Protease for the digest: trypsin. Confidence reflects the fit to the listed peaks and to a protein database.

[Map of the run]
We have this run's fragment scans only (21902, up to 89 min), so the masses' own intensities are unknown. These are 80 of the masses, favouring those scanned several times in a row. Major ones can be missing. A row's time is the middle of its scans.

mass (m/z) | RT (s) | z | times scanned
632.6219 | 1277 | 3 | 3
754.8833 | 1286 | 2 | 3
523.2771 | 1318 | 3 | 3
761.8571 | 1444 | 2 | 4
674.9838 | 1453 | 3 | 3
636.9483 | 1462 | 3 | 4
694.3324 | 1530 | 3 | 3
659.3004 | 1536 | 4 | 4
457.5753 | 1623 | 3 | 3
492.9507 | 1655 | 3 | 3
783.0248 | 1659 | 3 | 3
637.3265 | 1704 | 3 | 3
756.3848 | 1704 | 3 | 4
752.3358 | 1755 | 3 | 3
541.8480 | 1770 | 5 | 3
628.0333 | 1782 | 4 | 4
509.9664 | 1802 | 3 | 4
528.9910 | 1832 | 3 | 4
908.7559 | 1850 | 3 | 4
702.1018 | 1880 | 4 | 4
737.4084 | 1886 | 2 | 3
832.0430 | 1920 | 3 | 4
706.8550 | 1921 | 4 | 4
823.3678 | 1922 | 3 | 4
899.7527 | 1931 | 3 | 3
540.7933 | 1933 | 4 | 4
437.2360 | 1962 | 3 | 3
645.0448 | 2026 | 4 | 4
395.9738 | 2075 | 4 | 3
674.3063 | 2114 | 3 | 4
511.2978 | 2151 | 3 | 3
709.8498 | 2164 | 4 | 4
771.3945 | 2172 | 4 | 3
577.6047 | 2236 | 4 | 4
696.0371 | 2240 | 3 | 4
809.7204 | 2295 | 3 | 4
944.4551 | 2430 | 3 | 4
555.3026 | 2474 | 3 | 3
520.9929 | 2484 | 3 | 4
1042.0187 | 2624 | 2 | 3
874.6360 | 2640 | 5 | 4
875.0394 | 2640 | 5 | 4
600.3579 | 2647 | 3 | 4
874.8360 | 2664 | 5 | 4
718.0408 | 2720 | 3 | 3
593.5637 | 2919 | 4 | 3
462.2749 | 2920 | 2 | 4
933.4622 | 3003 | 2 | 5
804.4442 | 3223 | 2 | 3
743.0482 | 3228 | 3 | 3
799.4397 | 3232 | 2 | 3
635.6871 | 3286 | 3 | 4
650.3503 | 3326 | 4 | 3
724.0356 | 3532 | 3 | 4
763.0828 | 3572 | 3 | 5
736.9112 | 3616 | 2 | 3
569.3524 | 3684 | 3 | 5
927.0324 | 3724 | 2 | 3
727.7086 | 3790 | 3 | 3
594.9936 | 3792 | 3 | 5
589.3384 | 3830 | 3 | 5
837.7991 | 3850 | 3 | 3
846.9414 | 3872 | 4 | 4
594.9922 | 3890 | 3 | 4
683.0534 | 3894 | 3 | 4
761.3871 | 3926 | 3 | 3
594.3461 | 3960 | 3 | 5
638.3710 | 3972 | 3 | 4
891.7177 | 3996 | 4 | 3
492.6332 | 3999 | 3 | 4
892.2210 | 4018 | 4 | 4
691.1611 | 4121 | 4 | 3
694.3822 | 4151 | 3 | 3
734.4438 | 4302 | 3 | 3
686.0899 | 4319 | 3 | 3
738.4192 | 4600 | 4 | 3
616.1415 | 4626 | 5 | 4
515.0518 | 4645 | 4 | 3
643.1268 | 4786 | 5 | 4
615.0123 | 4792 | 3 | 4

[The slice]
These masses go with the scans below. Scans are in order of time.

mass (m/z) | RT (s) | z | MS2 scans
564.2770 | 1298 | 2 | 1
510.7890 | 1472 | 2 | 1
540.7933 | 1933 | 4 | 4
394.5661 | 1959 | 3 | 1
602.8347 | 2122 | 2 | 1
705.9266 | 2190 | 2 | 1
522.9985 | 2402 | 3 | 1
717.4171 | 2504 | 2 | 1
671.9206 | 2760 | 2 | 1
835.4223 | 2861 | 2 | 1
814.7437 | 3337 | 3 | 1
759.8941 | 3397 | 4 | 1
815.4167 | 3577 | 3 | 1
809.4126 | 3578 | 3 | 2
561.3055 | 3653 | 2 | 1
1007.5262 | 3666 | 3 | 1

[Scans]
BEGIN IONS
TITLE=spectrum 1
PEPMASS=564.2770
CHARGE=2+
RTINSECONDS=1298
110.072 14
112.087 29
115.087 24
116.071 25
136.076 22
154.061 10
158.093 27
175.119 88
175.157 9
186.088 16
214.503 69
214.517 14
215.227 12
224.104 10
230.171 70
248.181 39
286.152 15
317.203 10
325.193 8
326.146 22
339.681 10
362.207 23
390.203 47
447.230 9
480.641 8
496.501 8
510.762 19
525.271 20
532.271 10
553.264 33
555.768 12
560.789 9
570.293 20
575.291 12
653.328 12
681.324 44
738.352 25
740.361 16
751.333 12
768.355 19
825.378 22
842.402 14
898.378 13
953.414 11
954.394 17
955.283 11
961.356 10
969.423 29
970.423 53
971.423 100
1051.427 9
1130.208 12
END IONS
Top candidate: [TMT6plex]-C[Carbamidomethyl]YQSGQR
Confidence: confident, 99%
Peak identities:
ion	m/z
y1	175.119
y4	447.230
y5	575.291
y6	738.352
b1	390.203
b2	553.264
b3	681.324
b4	768.355
b5	825.378
y1-NH3	158.093
y2-NH3	286.152
b4-NH3	751.333
a1	362.207
a2	525.271
a3	653.328
a4	740.361
precursor-NH3^2+	555.768
immonium R-NH3	112.087
immonium Y	136.076
tag ion	230.171

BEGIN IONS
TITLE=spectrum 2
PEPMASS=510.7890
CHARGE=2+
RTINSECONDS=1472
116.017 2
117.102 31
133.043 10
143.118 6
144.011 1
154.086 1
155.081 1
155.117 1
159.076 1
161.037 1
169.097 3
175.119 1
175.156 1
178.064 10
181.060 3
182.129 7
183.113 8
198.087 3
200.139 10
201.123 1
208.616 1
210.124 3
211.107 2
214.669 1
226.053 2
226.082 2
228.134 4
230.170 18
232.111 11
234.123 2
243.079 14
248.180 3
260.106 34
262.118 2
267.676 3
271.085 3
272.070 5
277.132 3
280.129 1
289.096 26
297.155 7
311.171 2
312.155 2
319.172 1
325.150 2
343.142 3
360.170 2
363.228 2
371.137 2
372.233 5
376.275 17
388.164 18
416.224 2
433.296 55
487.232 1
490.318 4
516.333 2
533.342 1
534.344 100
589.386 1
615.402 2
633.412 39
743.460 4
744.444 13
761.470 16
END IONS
Top candidate: VC[Carbamidomethyl]QVTGK[TMT6plex]
Confidence: confident, 98%
Peak identities:
ion	m/z
y1	376.275
y2	433.296
y3	534.344
y4	633.412
y5	761.470
b2	260.106
b3	388.164
b4	487.232
y3-H2O	516.333
y4-H2O	615.402
y5-H2O	743.460
y5-NH3	744.444
y5-H2O^2+	372.233
b3-NH3	371.137
a2	232.111
a3	360.170
TG internal	159.076
VT-H2O internal	183.113
QV-CO internal	200.139
VT internal	201.123
QV internal	228.134
C[Carbamidomethyl]Q internal	289.096
immonium C(cam)	133.043
tag ion	230.170

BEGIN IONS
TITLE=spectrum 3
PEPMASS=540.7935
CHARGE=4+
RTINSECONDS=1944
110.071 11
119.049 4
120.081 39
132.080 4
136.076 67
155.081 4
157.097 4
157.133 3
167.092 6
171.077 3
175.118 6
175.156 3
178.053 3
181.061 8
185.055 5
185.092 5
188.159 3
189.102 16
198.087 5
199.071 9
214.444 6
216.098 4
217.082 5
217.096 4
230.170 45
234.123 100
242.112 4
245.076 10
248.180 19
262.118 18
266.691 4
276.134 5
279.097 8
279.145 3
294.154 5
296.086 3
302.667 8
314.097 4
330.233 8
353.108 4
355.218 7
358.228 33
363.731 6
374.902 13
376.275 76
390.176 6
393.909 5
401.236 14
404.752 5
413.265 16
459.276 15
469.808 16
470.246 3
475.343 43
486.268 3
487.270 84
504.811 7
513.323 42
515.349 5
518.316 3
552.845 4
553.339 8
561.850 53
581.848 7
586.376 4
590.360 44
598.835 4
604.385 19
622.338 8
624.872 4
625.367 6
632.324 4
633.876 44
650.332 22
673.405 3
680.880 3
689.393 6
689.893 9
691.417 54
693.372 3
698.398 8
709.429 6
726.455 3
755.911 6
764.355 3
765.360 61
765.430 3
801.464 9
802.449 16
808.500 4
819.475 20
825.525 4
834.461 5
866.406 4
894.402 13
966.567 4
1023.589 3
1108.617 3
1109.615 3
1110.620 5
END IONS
Top candidate: [TMT6plex]-QEYDESGPSIVH[Carbamidomethyl]RK[TMT6plex]
Confidence: probable, 90%
Peak identities:
ion	m/z
y1	376.275
y2^2+	266.691
y3	726.455
y3^2+	363.731
y4	825.525
y4^2+	413.265
y5^2+	469.808
y6^2+	513.323
y7^2+	561.850
y7^3+	374.902
y8^2+	590.360
y8^3+	393.909
y9^2+	633.876
y10^2+	698.398
y11^2+	755.911
b1	358.228
b2	487.270
b3	650.332
b4	765.360
b5	894.402
y2-NH3	515.349
y3-NH3	709.429
y3-NH3^2+	355.218
y4-NH3	808.500
y4-NH3^2+	404.752
y6-NH3^2+	504.811
y7-H2O^2+	552.845
y7-NH3^2+	553.339
y8-NH3^2+	581.848
y9-H2O^2+	624.872
y9-NH3^2+	625.367
y10-H2O^2+	689.393
b2-NH3	470.246
b3-H2O	632.324
a1	330.233
a2	459.276
a3	622.338
a5	866.406
GP internal	155.081
PS-CO internal	157.097
PS internal	185.092
ES-H2O internal	199.071
ES internal	217.082
SGP internal	242.112
DE internal	245.076
YD internal	279.097
VH[Carbamidomethyl] internal	294.154
immonium H	110.071
immonium Y	136.076
tag ion	230.170
y10-H2O^2+ iso1	689.893

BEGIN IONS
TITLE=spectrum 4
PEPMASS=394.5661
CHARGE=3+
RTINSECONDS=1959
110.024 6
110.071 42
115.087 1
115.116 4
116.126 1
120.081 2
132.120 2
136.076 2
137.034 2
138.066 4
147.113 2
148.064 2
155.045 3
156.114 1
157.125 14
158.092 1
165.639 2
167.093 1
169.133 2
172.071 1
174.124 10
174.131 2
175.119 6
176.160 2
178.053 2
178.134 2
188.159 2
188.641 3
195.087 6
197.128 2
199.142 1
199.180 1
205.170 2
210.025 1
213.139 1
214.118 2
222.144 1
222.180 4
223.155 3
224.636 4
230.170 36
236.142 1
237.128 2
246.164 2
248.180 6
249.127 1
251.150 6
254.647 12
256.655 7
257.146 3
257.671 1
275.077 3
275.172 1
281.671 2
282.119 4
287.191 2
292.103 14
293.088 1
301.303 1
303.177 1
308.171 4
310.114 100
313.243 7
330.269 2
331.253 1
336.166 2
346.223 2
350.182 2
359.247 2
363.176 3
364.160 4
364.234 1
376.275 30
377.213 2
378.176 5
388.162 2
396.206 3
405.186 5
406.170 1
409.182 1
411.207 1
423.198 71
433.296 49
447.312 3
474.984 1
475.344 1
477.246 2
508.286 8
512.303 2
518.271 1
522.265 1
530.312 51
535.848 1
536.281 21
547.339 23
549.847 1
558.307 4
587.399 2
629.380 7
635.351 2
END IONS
Top candidate: DGHLIVNGK[TMT6plex]
Confidence: confident, 99%
Peak identities:
ion	m/z
y1	376.275
y1^2+	188.641
y2	433.296
y3	547.339
b3	310.114
b4	423.198
b5	536.281
b6	635.351
y1-NH3	359.247
y3-NH3	530.312
y4-NH3	629.380
b2-H2O	155.045
b3-H2O	292.103
b4-H2O	405.186
b5-H2O	518.271
a3	282.119
a5	508.286
GH-CO internal	167.093
NG internal	172.071
GH internal	195.087
VN internal	214.118
HL-CO internal	223.155
HL internal	251.150
GHL internal	308.171
HLI internal	364.234
immonium H	110.071
tag ion	230.170

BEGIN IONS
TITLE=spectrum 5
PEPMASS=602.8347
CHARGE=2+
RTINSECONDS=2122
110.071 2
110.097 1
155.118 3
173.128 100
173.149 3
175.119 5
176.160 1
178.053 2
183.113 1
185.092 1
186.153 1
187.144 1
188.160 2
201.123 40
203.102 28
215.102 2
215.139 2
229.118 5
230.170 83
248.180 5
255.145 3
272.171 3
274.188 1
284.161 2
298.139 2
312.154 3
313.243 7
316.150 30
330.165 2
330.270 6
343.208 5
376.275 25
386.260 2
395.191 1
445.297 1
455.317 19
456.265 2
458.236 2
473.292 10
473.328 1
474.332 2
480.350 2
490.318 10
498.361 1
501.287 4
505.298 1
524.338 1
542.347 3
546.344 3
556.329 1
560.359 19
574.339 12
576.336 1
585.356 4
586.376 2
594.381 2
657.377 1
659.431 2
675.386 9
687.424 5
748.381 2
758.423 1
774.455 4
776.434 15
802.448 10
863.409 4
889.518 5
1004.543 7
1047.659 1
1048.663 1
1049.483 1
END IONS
Top candidate: TVDLTDK[TMT6plex]PS
Confidence: confident, 99%
Peak identities:
ion	m/z
y2	203.102
y3	560.359
y4	675.386
y5	776.434
y6	889.518
y7	1004.543
b2	201.123
b3	316.150
y2-H2O	185.092
y3-H2O	542.347
y4-H2O	657.377
y5-H2O	758.423
b2-H2O	183.113
b3-H2O	298.139
a2	173.128
LT-CO internal	187.144
VD internal	215.102
LT internal	215.139
DL internal	229.118
DLT-H2O internal	312.154
DLT internal	330.165
DK[TMT6plex]-CO internal	445.297
K[TMT6plex]P internal	455.317
DK[TMT6plex] internal	473.292
TDK[TMT6plex]-H2O internal	556.329
TDK[TMT6plex] internal	574.339
LTDK[TMT6plex] internal	687.424
tag ion	230.170

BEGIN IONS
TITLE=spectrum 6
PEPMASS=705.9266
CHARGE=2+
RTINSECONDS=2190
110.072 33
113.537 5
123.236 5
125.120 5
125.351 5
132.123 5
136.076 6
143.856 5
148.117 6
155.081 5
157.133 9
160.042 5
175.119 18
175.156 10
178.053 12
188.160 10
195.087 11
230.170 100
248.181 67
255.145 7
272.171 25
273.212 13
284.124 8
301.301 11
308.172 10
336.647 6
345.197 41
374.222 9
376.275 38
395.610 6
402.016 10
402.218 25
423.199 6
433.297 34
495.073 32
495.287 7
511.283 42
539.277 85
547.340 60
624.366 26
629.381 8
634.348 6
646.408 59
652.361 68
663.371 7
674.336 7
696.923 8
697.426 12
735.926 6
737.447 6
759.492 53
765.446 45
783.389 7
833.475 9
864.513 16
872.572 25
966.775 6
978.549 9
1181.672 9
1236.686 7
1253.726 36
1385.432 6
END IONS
Relative to scan 4, the neutral mass is about 229.16 Da heavier. Shared peaks include scan 4's y1, y2 and y3. Shifted by that mass: scan 4's b3 to 539.277, b4 to 652.361, b5 to 765.446, b6 to 864.513.
Top candidate: [TMT6plex]-DGHLIVNGK[TMT6plex]
Confidence: confident, 99%
Peak identities:
ion	m/z
y1	376.275
y2	433.297
y3	547.340
y4	646.408
y5	759.492
y6	872.572
b1	345.197
b2	402.218
b3	539.277
b4	652.361
b5	765.446
b6	864.513
b7	978.549
y4-NH3	629.381
b4-H2O	634.348
a2	374.222
a3	511.283
a4	624.366
a5	737.447
precursor-H2O^2+	696.923
GH internal	195.087
GHL internal	308.172
immonium H	110.072
tag ion	230.170
precursor-H2O^2+ iso1	697.426

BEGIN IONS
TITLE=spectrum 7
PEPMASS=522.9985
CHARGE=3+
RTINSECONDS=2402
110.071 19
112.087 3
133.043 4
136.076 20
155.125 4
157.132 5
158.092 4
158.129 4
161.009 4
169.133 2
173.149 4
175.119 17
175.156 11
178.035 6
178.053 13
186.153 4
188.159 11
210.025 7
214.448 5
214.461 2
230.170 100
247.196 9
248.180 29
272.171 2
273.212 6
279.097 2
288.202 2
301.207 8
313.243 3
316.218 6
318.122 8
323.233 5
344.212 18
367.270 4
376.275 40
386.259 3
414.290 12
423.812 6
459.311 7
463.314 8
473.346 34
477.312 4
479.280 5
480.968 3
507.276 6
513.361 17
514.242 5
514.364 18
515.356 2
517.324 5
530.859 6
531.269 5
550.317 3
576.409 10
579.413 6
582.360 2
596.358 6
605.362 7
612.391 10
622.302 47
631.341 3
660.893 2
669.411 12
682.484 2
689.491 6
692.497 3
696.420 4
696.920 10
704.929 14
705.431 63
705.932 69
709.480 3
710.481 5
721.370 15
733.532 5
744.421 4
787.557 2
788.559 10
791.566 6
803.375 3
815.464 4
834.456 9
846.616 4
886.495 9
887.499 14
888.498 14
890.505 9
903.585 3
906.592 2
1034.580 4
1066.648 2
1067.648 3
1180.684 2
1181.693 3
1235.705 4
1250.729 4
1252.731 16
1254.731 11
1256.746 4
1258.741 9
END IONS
Top candidate: [TMT6plex]-NYDVIK[TMT6plex]K[TMT6plex]
Confidence: confident, 99%
Peak identities:
ion	m/z
y1	376.275
y2	733.532
y2^2+	367.270
y3	846.616
y3^2+	423.812
y4^2+	473.346
y5^2+	530.859
y6^2+	612.391
b1	344.212
b2	507.276
b3	622.302
b4	721.370
b5	834.456
b6^2+	596.358
a1	316.218
a2	479.280
precursor-NH3^3+	517.324
immonium Y	136.076
tag ion	230.170

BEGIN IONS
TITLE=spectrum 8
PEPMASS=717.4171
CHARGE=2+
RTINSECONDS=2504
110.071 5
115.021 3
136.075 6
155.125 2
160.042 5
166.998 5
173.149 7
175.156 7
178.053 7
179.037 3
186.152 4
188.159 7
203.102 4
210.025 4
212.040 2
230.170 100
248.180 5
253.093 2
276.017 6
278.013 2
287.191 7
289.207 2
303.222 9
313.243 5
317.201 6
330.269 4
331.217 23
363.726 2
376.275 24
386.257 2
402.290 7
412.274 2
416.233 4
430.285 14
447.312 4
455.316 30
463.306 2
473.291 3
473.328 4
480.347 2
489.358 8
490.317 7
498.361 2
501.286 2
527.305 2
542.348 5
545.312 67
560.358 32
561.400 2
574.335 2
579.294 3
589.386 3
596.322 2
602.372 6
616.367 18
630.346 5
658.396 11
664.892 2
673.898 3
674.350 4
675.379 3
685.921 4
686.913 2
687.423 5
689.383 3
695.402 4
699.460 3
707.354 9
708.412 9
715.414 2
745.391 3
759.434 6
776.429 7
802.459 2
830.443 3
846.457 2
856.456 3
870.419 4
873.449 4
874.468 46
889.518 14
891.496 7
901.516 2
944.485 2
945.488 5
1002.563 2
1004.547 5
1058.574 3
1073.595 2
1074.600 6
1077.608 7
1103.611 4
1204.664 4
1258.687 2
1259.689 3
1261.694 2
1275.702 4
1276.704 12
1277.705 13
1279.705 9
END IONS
Compared with scan 5, the neutral mass is about 229.16 Da heavier. Recurring here: scan 5's y2, y3, y4, y5, y6 and y7. Moved by the same mass: scan 5's b2 to 430.285, b3 to 545.312.
Top candidate: [TMT6plex]-TVDLTDK[TMT6plex]PS
Confidence: confident, 99%
Peak identities:
ion	m/z
y2	203.102
y3	560.358
y4	675.379
y5	776.429
y6	889.518
y7	1004.547
y8	1103.611
b1	331.217
b2	430.285
b3	545.312
b4	658.396
b6	874.468
b7^2+	616.367
b8^2+	664.892
y3-H2O	542.348
b2-H2O	412.274
b3-H2O	527.305
b6-H2O	856.456
a1	303.222
a2	402.290
precursor-H2O^2+	708.412
TDK[TMT6plex] internal	574.335
LTDK[TMT6plex] internal	687.423
tag ion	230.170

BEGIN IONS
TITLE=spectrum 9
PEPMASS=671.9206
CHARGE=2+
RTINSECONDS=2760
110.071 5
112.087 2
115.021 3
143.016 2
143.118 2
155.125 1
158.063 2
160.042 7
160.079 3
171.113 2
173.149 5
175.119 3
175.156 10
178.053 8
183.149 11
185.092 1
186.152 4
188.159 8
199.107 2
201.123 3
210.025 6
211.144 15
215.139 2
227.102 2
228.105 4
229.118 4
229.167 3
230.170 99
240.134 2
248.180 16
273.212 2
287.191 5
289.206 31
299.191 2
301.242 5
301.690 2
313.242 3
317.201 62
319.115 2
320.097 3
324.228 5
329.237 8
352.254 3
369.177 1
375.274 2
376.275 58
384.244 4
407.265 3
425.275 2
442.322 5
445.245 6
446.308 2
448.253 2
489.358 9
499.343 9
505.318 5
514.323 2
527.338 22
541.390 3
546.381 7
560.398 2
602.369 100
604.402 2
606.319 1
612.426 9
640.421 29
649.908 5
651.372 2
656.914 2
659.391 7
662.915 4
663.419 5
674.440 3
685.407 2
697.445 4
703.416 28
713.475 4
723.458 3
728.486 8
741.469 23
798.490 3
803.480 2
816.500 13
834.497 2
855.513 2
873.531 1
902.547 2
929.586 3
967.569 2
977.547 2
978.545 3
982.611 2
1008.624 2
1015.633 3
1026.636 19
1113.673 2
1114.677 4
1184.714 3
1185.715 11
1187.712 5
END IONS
Top candidate: [TMT6plex]-SPLLTPEK[TMT6plex]
Confidence: confident, 99%
Peak identities:
ion	m/z
y1	376.275
y2	505.318
y3	602.369
y4	703.416
y5	816.500
y6	929.586
y7	1026.636
b1	317.201
b3	527.338
b4	640.421
b5	741.469
b7	967.569
y4-H2O	685.407
y5-H2O	798.490
y7-H2O	1008.624
b5-H2O	723.458
a1	289.206
a3	499.343
a4	612.426
a5	713.475
precursor-H2O^2+	662.915
TP-CO internal	171.113
PL-CO internal	183.149
TP internal	199.107
PL internal	211.144
LT internal	215.139
PE internal	227.102
PLL internal	324.228
PLLT internal	425.275
PLLTPE internal	651.372
tag ion	230.170
precursor-H2O^2+ iso1	663.419
Probable co-eluting peptide: [TMT6plex]-VIVEQGIK[TMT6plex], charge 2, m/z 672.44; its peaks: b2 442.322, y2 489.358, b3 541.390, y3 546.381, y4 674.440, y5 803.480, b6 855.513, y6 902.547, y7 1015.633

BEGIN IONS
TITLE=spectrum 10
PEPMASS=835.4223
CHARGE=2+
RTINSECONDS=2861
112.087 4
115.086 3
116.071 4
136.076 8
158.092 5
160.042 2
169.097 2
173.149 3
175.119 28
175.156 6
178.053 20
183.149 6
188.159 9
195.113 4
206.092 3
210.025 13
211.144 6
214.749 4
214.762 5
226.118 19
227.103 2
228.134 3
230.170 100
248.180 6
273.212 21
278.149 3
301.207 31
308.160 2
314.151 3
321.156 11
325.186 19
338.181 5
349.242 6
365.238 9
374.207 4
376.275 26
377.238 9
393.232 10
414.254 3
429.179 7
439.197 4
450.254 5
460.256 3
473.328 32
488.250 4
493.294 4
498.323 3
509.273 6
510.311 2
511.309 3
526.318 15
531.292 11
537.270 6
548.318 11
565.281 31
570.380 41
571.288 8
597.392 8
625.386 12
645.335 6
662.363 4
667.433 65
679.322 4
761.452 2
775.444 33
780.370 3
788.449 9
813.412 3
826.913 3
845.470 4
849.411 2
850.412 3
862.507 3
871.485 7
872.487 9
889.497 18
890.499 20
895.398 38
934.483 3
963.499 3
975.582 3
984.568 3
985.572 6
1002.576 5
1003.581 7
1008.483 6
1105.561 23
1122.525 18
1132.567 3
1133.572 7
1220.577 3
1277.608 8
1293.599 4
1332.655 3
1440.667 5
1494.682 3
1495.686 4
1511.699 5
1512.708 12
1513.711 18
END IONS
Top candidate: [TMT6plex]-YGDGGTDINPLYR
Confidence: confident, 99%
Peak identities:
ion	m/z
y1	175.119
y2	338.181
y4	548.318
y5	662.363
y6	775.444
y10	1105.561
y11	1220.577
y12	1277.608
b1	393.232
b2	450.254
b3	565.281
b5	679.322
b6	780.370
b7	895.398
b8	1008.483
b9	1122.525
b11	1332.655
y1-NH3	158.092
y2-NH3	321.156
y4-NH3	531.292
y5-NH3	645.335
a1	365.238
precursor-NH3^2+	826.913
INP internal	325.186
PLY internal	374.207
NPLY internal	488.250
immonium R-NH3	112.087
immonium Y	136.076
tag ion	230.170

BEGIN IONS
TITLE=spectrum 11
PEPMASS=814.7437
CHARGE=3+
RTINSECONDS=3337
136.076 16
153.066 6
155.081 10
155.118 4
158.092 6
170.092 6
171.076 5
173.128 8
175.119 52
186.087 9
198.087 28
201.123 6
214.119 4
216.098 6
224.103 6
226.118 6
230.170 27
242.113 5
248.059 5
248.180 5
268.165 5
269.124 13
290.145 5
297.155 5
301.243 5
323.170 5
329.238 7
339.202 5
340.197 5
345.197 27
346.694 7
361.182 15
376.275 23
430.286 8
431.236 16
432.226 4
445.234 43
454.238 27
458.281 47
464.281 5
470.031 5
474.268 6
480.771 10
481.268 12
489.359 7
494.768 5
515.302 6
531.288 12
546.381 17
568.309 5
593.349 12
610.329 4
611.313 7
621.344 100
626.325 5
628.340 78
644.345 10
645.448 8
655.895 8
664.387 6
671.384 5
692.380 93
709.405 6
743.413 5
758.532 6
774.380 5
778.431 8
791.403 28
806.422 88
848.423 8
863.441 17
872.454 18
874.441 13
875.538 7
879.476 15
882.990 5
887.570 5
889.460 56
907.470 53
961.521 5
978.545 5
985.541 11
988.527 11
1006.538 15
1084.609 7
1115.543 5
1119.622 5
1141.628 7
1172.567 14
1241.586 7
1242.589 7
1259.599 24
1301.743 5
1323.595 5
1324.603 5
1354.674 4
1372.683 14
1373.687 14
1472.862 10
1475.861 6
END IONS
Top candidate: [TMT6plex]-DLYANTVLSGGT[Dehydrated]TM[Oxidation]YPGIADR
Confidence: unlikely, 35%
Runners-up: [TMT6plex]-DLYANTVLSGGTT[Dehydrated]M[Oxidation]YPGIADR (unlikely, 35%); [TMT6plex]-DLYANTVLS[Dehydrated]GGTTM[Oxidation]YPGIADR (unlikely, 15%)
Positional isomers that this scan does not fully resolve.
Peak identities (best match):
ion	m/z
y1	175.119
y2	290.145
y3	361.182
y4	474.268
y5	531.288
y6	628.340
y7	791.403
y13	1323.595
b1	345.197
b2	458.281
b3	621.344
b4	692.380
b5	806.422
b6	907.470
b7	1006.538
b8	1119.622
y1-NH3	158.092
y6-H2O	610.329
y6-NH3	611.313
y7-NH3	774.380
y8-CH4SO	874.441
y11-CH4SO	1115.543
y12-CH4SO	1172.567
y13-CH4SO	1259.599
y14-CH4SO	1372.683
b6-H2O	889.460
b7-H2O	988.527
a2	430.286
a3	593.349
a4	664.387
a5	778.431
a6	879.476
a7	978.545
PG internal	155.081
TV-CO internal	173.128
AN internal	186.087
GGT[Dehydrated] internal	198.087
TV internal	201.123
NT internal	216.098
GT[Dehydrated]T-H2O internal	224.103
GT[Dehydrated]T internal	242.113
PGI internal	268.165
PGIA internal	339.202
immonium Y	136.076
tag ion	230.170
y13 iso1	1324.603
y14-CH4SO iso1	1373.687

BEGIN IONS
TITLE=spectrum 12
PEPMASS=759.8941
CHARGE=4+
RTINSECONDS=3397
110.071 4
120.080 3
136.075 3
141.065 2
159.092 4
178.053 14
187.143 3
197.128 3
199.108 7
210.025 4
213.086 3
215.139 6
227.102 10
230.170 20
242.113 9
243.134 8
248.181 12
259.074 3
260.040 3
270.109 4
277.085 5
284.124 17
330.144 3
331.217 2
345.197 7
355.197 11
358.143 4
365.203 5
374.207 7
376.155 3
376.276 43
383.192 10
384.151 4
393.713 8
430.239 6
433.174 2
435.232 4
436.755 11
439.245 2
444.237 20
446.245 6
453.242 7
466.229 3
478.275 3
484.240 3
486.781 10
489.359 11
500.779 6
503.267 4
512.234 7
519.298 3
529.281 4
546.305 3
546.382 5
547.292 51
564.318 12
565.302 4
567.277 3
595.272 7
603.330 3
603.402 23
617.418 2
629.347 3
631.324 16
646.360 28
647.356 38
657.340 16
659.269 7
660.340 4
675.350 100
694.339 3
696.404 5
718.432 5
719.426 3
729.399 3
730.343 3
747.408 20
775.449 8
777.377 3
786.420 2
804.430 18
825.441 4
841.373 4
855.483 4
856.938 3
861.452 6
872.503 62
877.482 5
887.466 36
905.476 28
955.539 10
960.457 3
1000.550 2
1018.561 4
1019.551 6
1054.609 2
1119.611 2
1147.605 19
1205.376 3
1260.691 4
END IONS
Top candidate: [TMT6plex]-TTDVTGTIELPEGVEM[Oxidation]VM[Oxidation]PGDNIK[TMT6plex]
Confidence: confident, 99%
Peak identities:
ion	m/z
y1	376.276
y2	489.359
y3	603.402
y4	718.432
y5	775.449
y6	872.503
y6^2+	436.755
b1	331.217
b3	547.292
b4	646.360
b5	747.408
b6	804.430
b7	905.476
b8	1018.561
b9	1147.605
b10	1260.691
y6-NH3	855.483
y7-CH4SO	955.539
y8-CH4SO	1054.609
b3-H2O	529.281
b5-H2O	729.399
b6-H2O	786.420
b7-H2O	887.466
b8-H2O	1000.550
a3	519.298
a7	877.482
a9	1119.611
TI-CO internal	187.143
TI-H2O internal	197.128
PE-CO internal	199.108
TI internal	215.139
PE internal	227.102
IE internal	243.134
EM[Oxidation]-H2O internal	259.074
PGD internal	270.109
EM[Oxidation] internal	277.085
PEG internal	284.124
VEM[Oxidation]-H2O internal	358.143
VEM[Oxidation] internal	376.155
PEGV internal	383.192
PGDN internal	384.151
GVEM[Oxidation] internal	433.174
PEGVE internal	512.234
PEGVEM[Oxidation] internal	659.269
tag ion	230.170

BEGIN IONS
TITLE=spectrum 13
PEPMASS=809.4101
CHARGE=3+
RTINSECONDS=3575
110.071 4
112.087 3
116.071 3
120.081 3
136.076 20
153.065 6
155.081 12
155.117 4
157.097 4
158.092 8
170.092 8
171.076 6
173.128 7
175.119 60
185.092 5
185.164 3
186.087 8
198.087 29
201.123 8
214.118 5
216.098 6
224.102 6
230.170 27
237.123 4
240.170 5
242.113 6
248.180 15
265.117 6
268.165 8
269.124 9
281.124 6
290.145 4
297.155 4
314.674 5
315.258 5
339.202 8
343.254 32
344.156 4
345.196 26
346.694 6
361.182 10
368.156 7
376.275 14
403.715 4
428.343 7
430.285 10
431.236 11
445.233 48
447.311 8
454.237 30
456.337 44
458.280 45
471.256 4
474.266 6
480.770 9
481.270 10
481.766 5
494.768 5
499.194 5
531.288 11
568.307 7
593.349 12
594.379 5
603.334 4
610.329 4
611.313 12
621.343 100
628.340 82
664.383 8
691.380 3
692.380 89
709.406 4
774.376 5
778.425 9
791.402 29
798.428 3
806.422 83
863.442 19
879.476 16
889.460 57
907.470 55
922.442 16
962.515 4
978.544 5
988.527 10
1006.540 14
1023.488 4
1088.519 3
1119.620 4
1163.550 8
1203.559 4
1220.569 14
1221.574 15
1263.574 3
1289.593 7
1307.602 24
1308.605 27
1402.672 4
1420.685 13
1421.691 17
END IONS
Top candidate: [TMT6plex]-DLYANTVLSGGT[Dehydrated]TMYPGIADR
Confidence: likely, 80%
Runners-up: [TMT6plex]-DLYANTVLSGGTT[Dehydrated]MYPGIADR (unlikely, 5%)
Positional isomers that this scan does not fully resolve.
Peak identities (best match):
ion	m/z
y1	175.119
y2	290.145
y3	361.182
y4	474.266
y5	531.288
y6	628.340
y6^2+	314.674
y7	791.402
y8	922.442
y9	1023.488
y11	1163.550
y12	1220.569
y13	1307.602
y14	1420.685
b1	345.196
b2	458.280
b3	621.343
b4	692.380
b5	806.422
b6	907.470
b7	1006.540
b8	1119.620
y1-NH3	158.092
y3-NH3	344.156
y6-H2O	610.329
y6-NH3	611.313
y7-NH3	774.376
y10-H2O	1088.519
y13-H2O	1289.593
y14-H2O	1402.672
b3-H2O	603.334
b6-H2O	889.460
b7-H2O	988.527
a2	430.285
a3	593.349
a4	664.383
a5	778.425
a6	879.476
a7	978.544
PG internal	155.081
T[Dehydrated]T-CO internal	157.097
TV-CO internal	173.128
T[Dehydrated]T internal	185.092
AN internal	186.087
GGT[Dehydrated] internal	198.087
TV internal	201.123
NT internal	216.098
GT[Dehydrated]T-H2O internal	224.102
GT[Dehydrated]T internal	242.113
PGI internal	268.165
PGIA internal	339.202
immonium R-NH3	112.087
immonium Y	136.076
tag ion	230.170
y12 iso1	1221.574
y13 iso1	1308.605
y14 iso1	1421.691

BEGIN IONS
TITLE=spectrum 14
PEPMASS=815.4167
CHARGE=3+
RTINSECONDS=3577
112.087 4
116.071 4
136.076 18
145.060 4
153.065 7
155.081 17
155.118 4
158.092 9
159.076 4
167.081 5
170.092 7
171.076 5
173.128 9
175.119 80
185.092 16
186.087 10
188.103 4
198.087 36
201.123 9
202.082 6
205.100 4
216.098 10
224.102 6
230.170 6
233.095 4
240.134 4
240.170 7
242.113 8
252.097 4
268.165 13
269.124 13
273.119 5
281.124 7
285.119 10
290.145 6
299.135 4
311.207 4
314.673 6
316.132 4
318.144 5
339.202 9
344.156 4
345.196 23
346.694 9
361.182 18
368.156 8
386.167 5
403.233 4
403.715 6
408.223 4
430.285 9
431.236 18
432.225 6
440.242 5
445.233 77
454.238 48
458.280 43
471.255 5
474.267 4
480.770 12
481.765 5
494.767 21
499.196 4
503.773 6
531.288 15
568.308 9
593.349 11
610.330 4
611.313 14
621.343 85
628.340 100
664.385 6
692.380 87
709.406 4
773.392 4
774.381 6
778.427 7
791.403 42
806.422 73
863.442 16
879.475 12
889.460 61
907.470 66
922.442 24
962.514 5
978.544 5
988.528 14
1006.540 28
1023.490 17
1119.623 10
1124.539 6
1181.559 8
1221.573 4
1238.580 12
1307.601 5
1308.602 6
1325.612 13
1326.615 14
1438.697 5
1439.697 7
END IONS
Top candidate: [TMT6plex]-DLYANTVLSGGTTMYPGIADR
Confidence: confident, 99%
Peak identities:
ion	m/z
y1	175.119
y2	290.145
y3	361.182
y4	474.267
y5	531.288
y6	628.340
y6^2+	314.673
y7	791.403
y8	922.442
y9	1023.490
y10	1124.539
y11	1181.559
y12	1238.580
y13	1325.612
y14	1438.697
b1	345.196
b2	458.280
b3	621.343
b4	692.380
b5	806.422
b6	907.470
b7	1006.540
b8	1119.623
y1-NH3	158.092
y2-NH3	273.119
y3-NH3	344.156
y6-H2O	610.330
y6-NH3	611.313
y7-H2O	773.392
y7-NH3	774.381
y13-H2O	1307.601
b6-H2O	889.460
b7-H2O	988.528
a2	430.285
a3	593.349
a4	664.385
a5	778.427
a6	879.475
a7	978.544
SG internal	145.060
PG internal	155.081
GT internal	159.076
TV-CO internal	173.128
AN internal	186.087
NT-CO internal	188.103
NT-H2O internal	198.087
TV internal	201.123
SGG internal	202.082
TM-CO internal	205.100
NT internal	216.098
TM internal	233.095
PGI internal	268.165
YPG internal	318.144
PGIA internal	339.202
immonium R-NH3	112.087
immonium Y	136.076
tag ion	230.170
y13-H2O iso1	1308.602
y13 iso1	1326.615
y14 iso1	1439.697

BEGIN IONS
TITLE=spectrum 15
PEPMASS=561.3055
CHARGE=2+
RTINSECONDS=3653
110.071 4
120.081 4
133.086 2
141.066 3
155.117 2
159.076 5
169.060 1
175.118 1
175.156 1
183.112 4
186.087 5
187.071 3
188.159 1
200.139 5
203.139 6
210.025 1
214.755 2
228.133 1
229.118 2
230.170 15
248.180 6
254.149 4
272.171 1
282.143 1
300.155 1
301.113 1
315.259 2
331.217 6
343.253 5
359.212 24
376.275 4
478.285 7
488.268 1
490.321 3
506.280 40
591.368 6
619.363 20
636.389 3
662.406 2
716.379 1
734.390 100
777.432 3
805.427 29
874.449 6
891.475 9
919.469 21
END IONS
Top candidate: [TMT6plex]-EFLDANLA
Confidence: confident, 98%
Peak identities:
ion	m/z
y2	203.139
b1	359.212
b2	506.280
b3	619.363
b4	734.390
b5	805.427
b6	919.469
y3-NH3	300.155
b2-H2O	488.268
b4-H2O	716.379
a1	331.217
a2	478.285
a3	591.368
a5	777.432
a6	891.475
DA-CO internal	159.076
AN internal	186.087
DA internal	187.071
NL-CO internal	200.139
NL internal	228.133
LD internal	229.118
DAN internal	301.113
immonium F	120.081
tag ion	230.170

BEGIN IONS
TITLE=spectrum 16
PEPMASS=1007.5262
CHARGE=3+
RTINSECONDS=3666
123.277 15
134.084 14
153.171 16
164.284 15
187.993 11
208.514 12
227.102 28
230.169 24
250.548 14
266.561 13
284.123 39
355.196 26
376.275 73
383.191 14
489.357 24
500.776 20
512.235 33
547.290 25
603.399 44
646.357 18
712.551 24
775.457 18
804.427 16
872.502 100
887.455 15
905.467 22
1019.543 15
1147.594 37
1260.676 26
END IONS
Relative to scan 12, the neutral mass is about 15.99 Da lighter. The peaks in common include scan 12's b7, b9, b10, y1, y2, y3, y5 and y6.
Top candidate: [TMT6plex]-TTDVTGTIELPEGVEMVM[Oxidation]PGDNIK[TMT6plex]
Confidence: probable, 85%
Runners-up: [TMT6plex]-TTDVTGTIELPEGVEM[Oxidation]VMPGDNIK[TMT6plex] (unlikely, 10%)
Positional isomers that this scan does not fully resolve.
Peak identities (best match):
ion	m/z
y1	376.275
y2	489.357
y3	603.399
y5	775.457
y6	872.502
y7	1019.543
b3	547.290
b4	646.357
b6	804.427
b7	905.467
b9	1147.594
b10	1260.676
b7-H2O	887.455
PE internal	227.102
PEG internal	284.123
PEGV internal	383.191
PEGVE internal	512.235
tag ion	230.169

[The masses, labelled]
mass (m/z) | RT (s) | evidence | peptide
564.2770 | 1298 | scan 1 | [TMT6plex]-C[Carbamidomethyl]YQSGQR
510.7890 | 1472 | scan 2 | VC[Carbamidomethyl]QVTGK[TMT6plex]
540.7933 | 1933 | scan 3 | [TMT6plex]-QEYDESGPSIVH[Carbamidomethyl]RK[TMT6plex]
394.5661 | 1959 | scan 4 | DGHLIVNGK[TMT6plex]
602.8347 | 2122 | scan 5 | TVDLTDK[TMT6plex]PS
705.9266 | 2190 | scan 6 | [TMT6plex]-DGHLIVNGK[TMT6plex]
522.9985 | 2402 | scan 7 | [TMT6plex]-NYDVIK[TMT6plex]K[TMT6plex]
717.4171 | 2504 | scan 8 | [TMT6plex]-TVDLTDK[TMT6plex]PS
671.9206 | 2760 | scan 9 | [TMT6plex]-SPLLTPEK[TMT6plex]
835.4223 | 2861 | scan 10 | [TMT6plex]-YGDGGTDINPLYR
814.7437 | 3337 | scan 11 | [TMT6plex]-DLYANTVLSGGT[Dehydrated]TM[Oxidation]YPGIADR (site uncertain)
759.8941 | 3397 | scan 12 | [TMT6plex]-TTDVTGTIELPEGVEM[Oxidation]VM[Oxidation]PGDNIK[TMT6plex]
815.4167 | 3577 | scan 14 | [TMT6plex]-DLYANTVLSGGTTMYPGIADR
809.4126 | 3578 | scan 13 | [TMT6plex]-DLYANTVLSGGT[Dehydrated]TMYPGIADR (site uncertain)
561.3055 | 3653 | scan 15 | [TMT6plex]-EFLDANLA
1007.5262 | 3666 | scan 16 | [TMT6plex]-TTDVTGTIELPEGVEMVM[Oxidation]PGDNIK[TMT6plex] (site uncertain)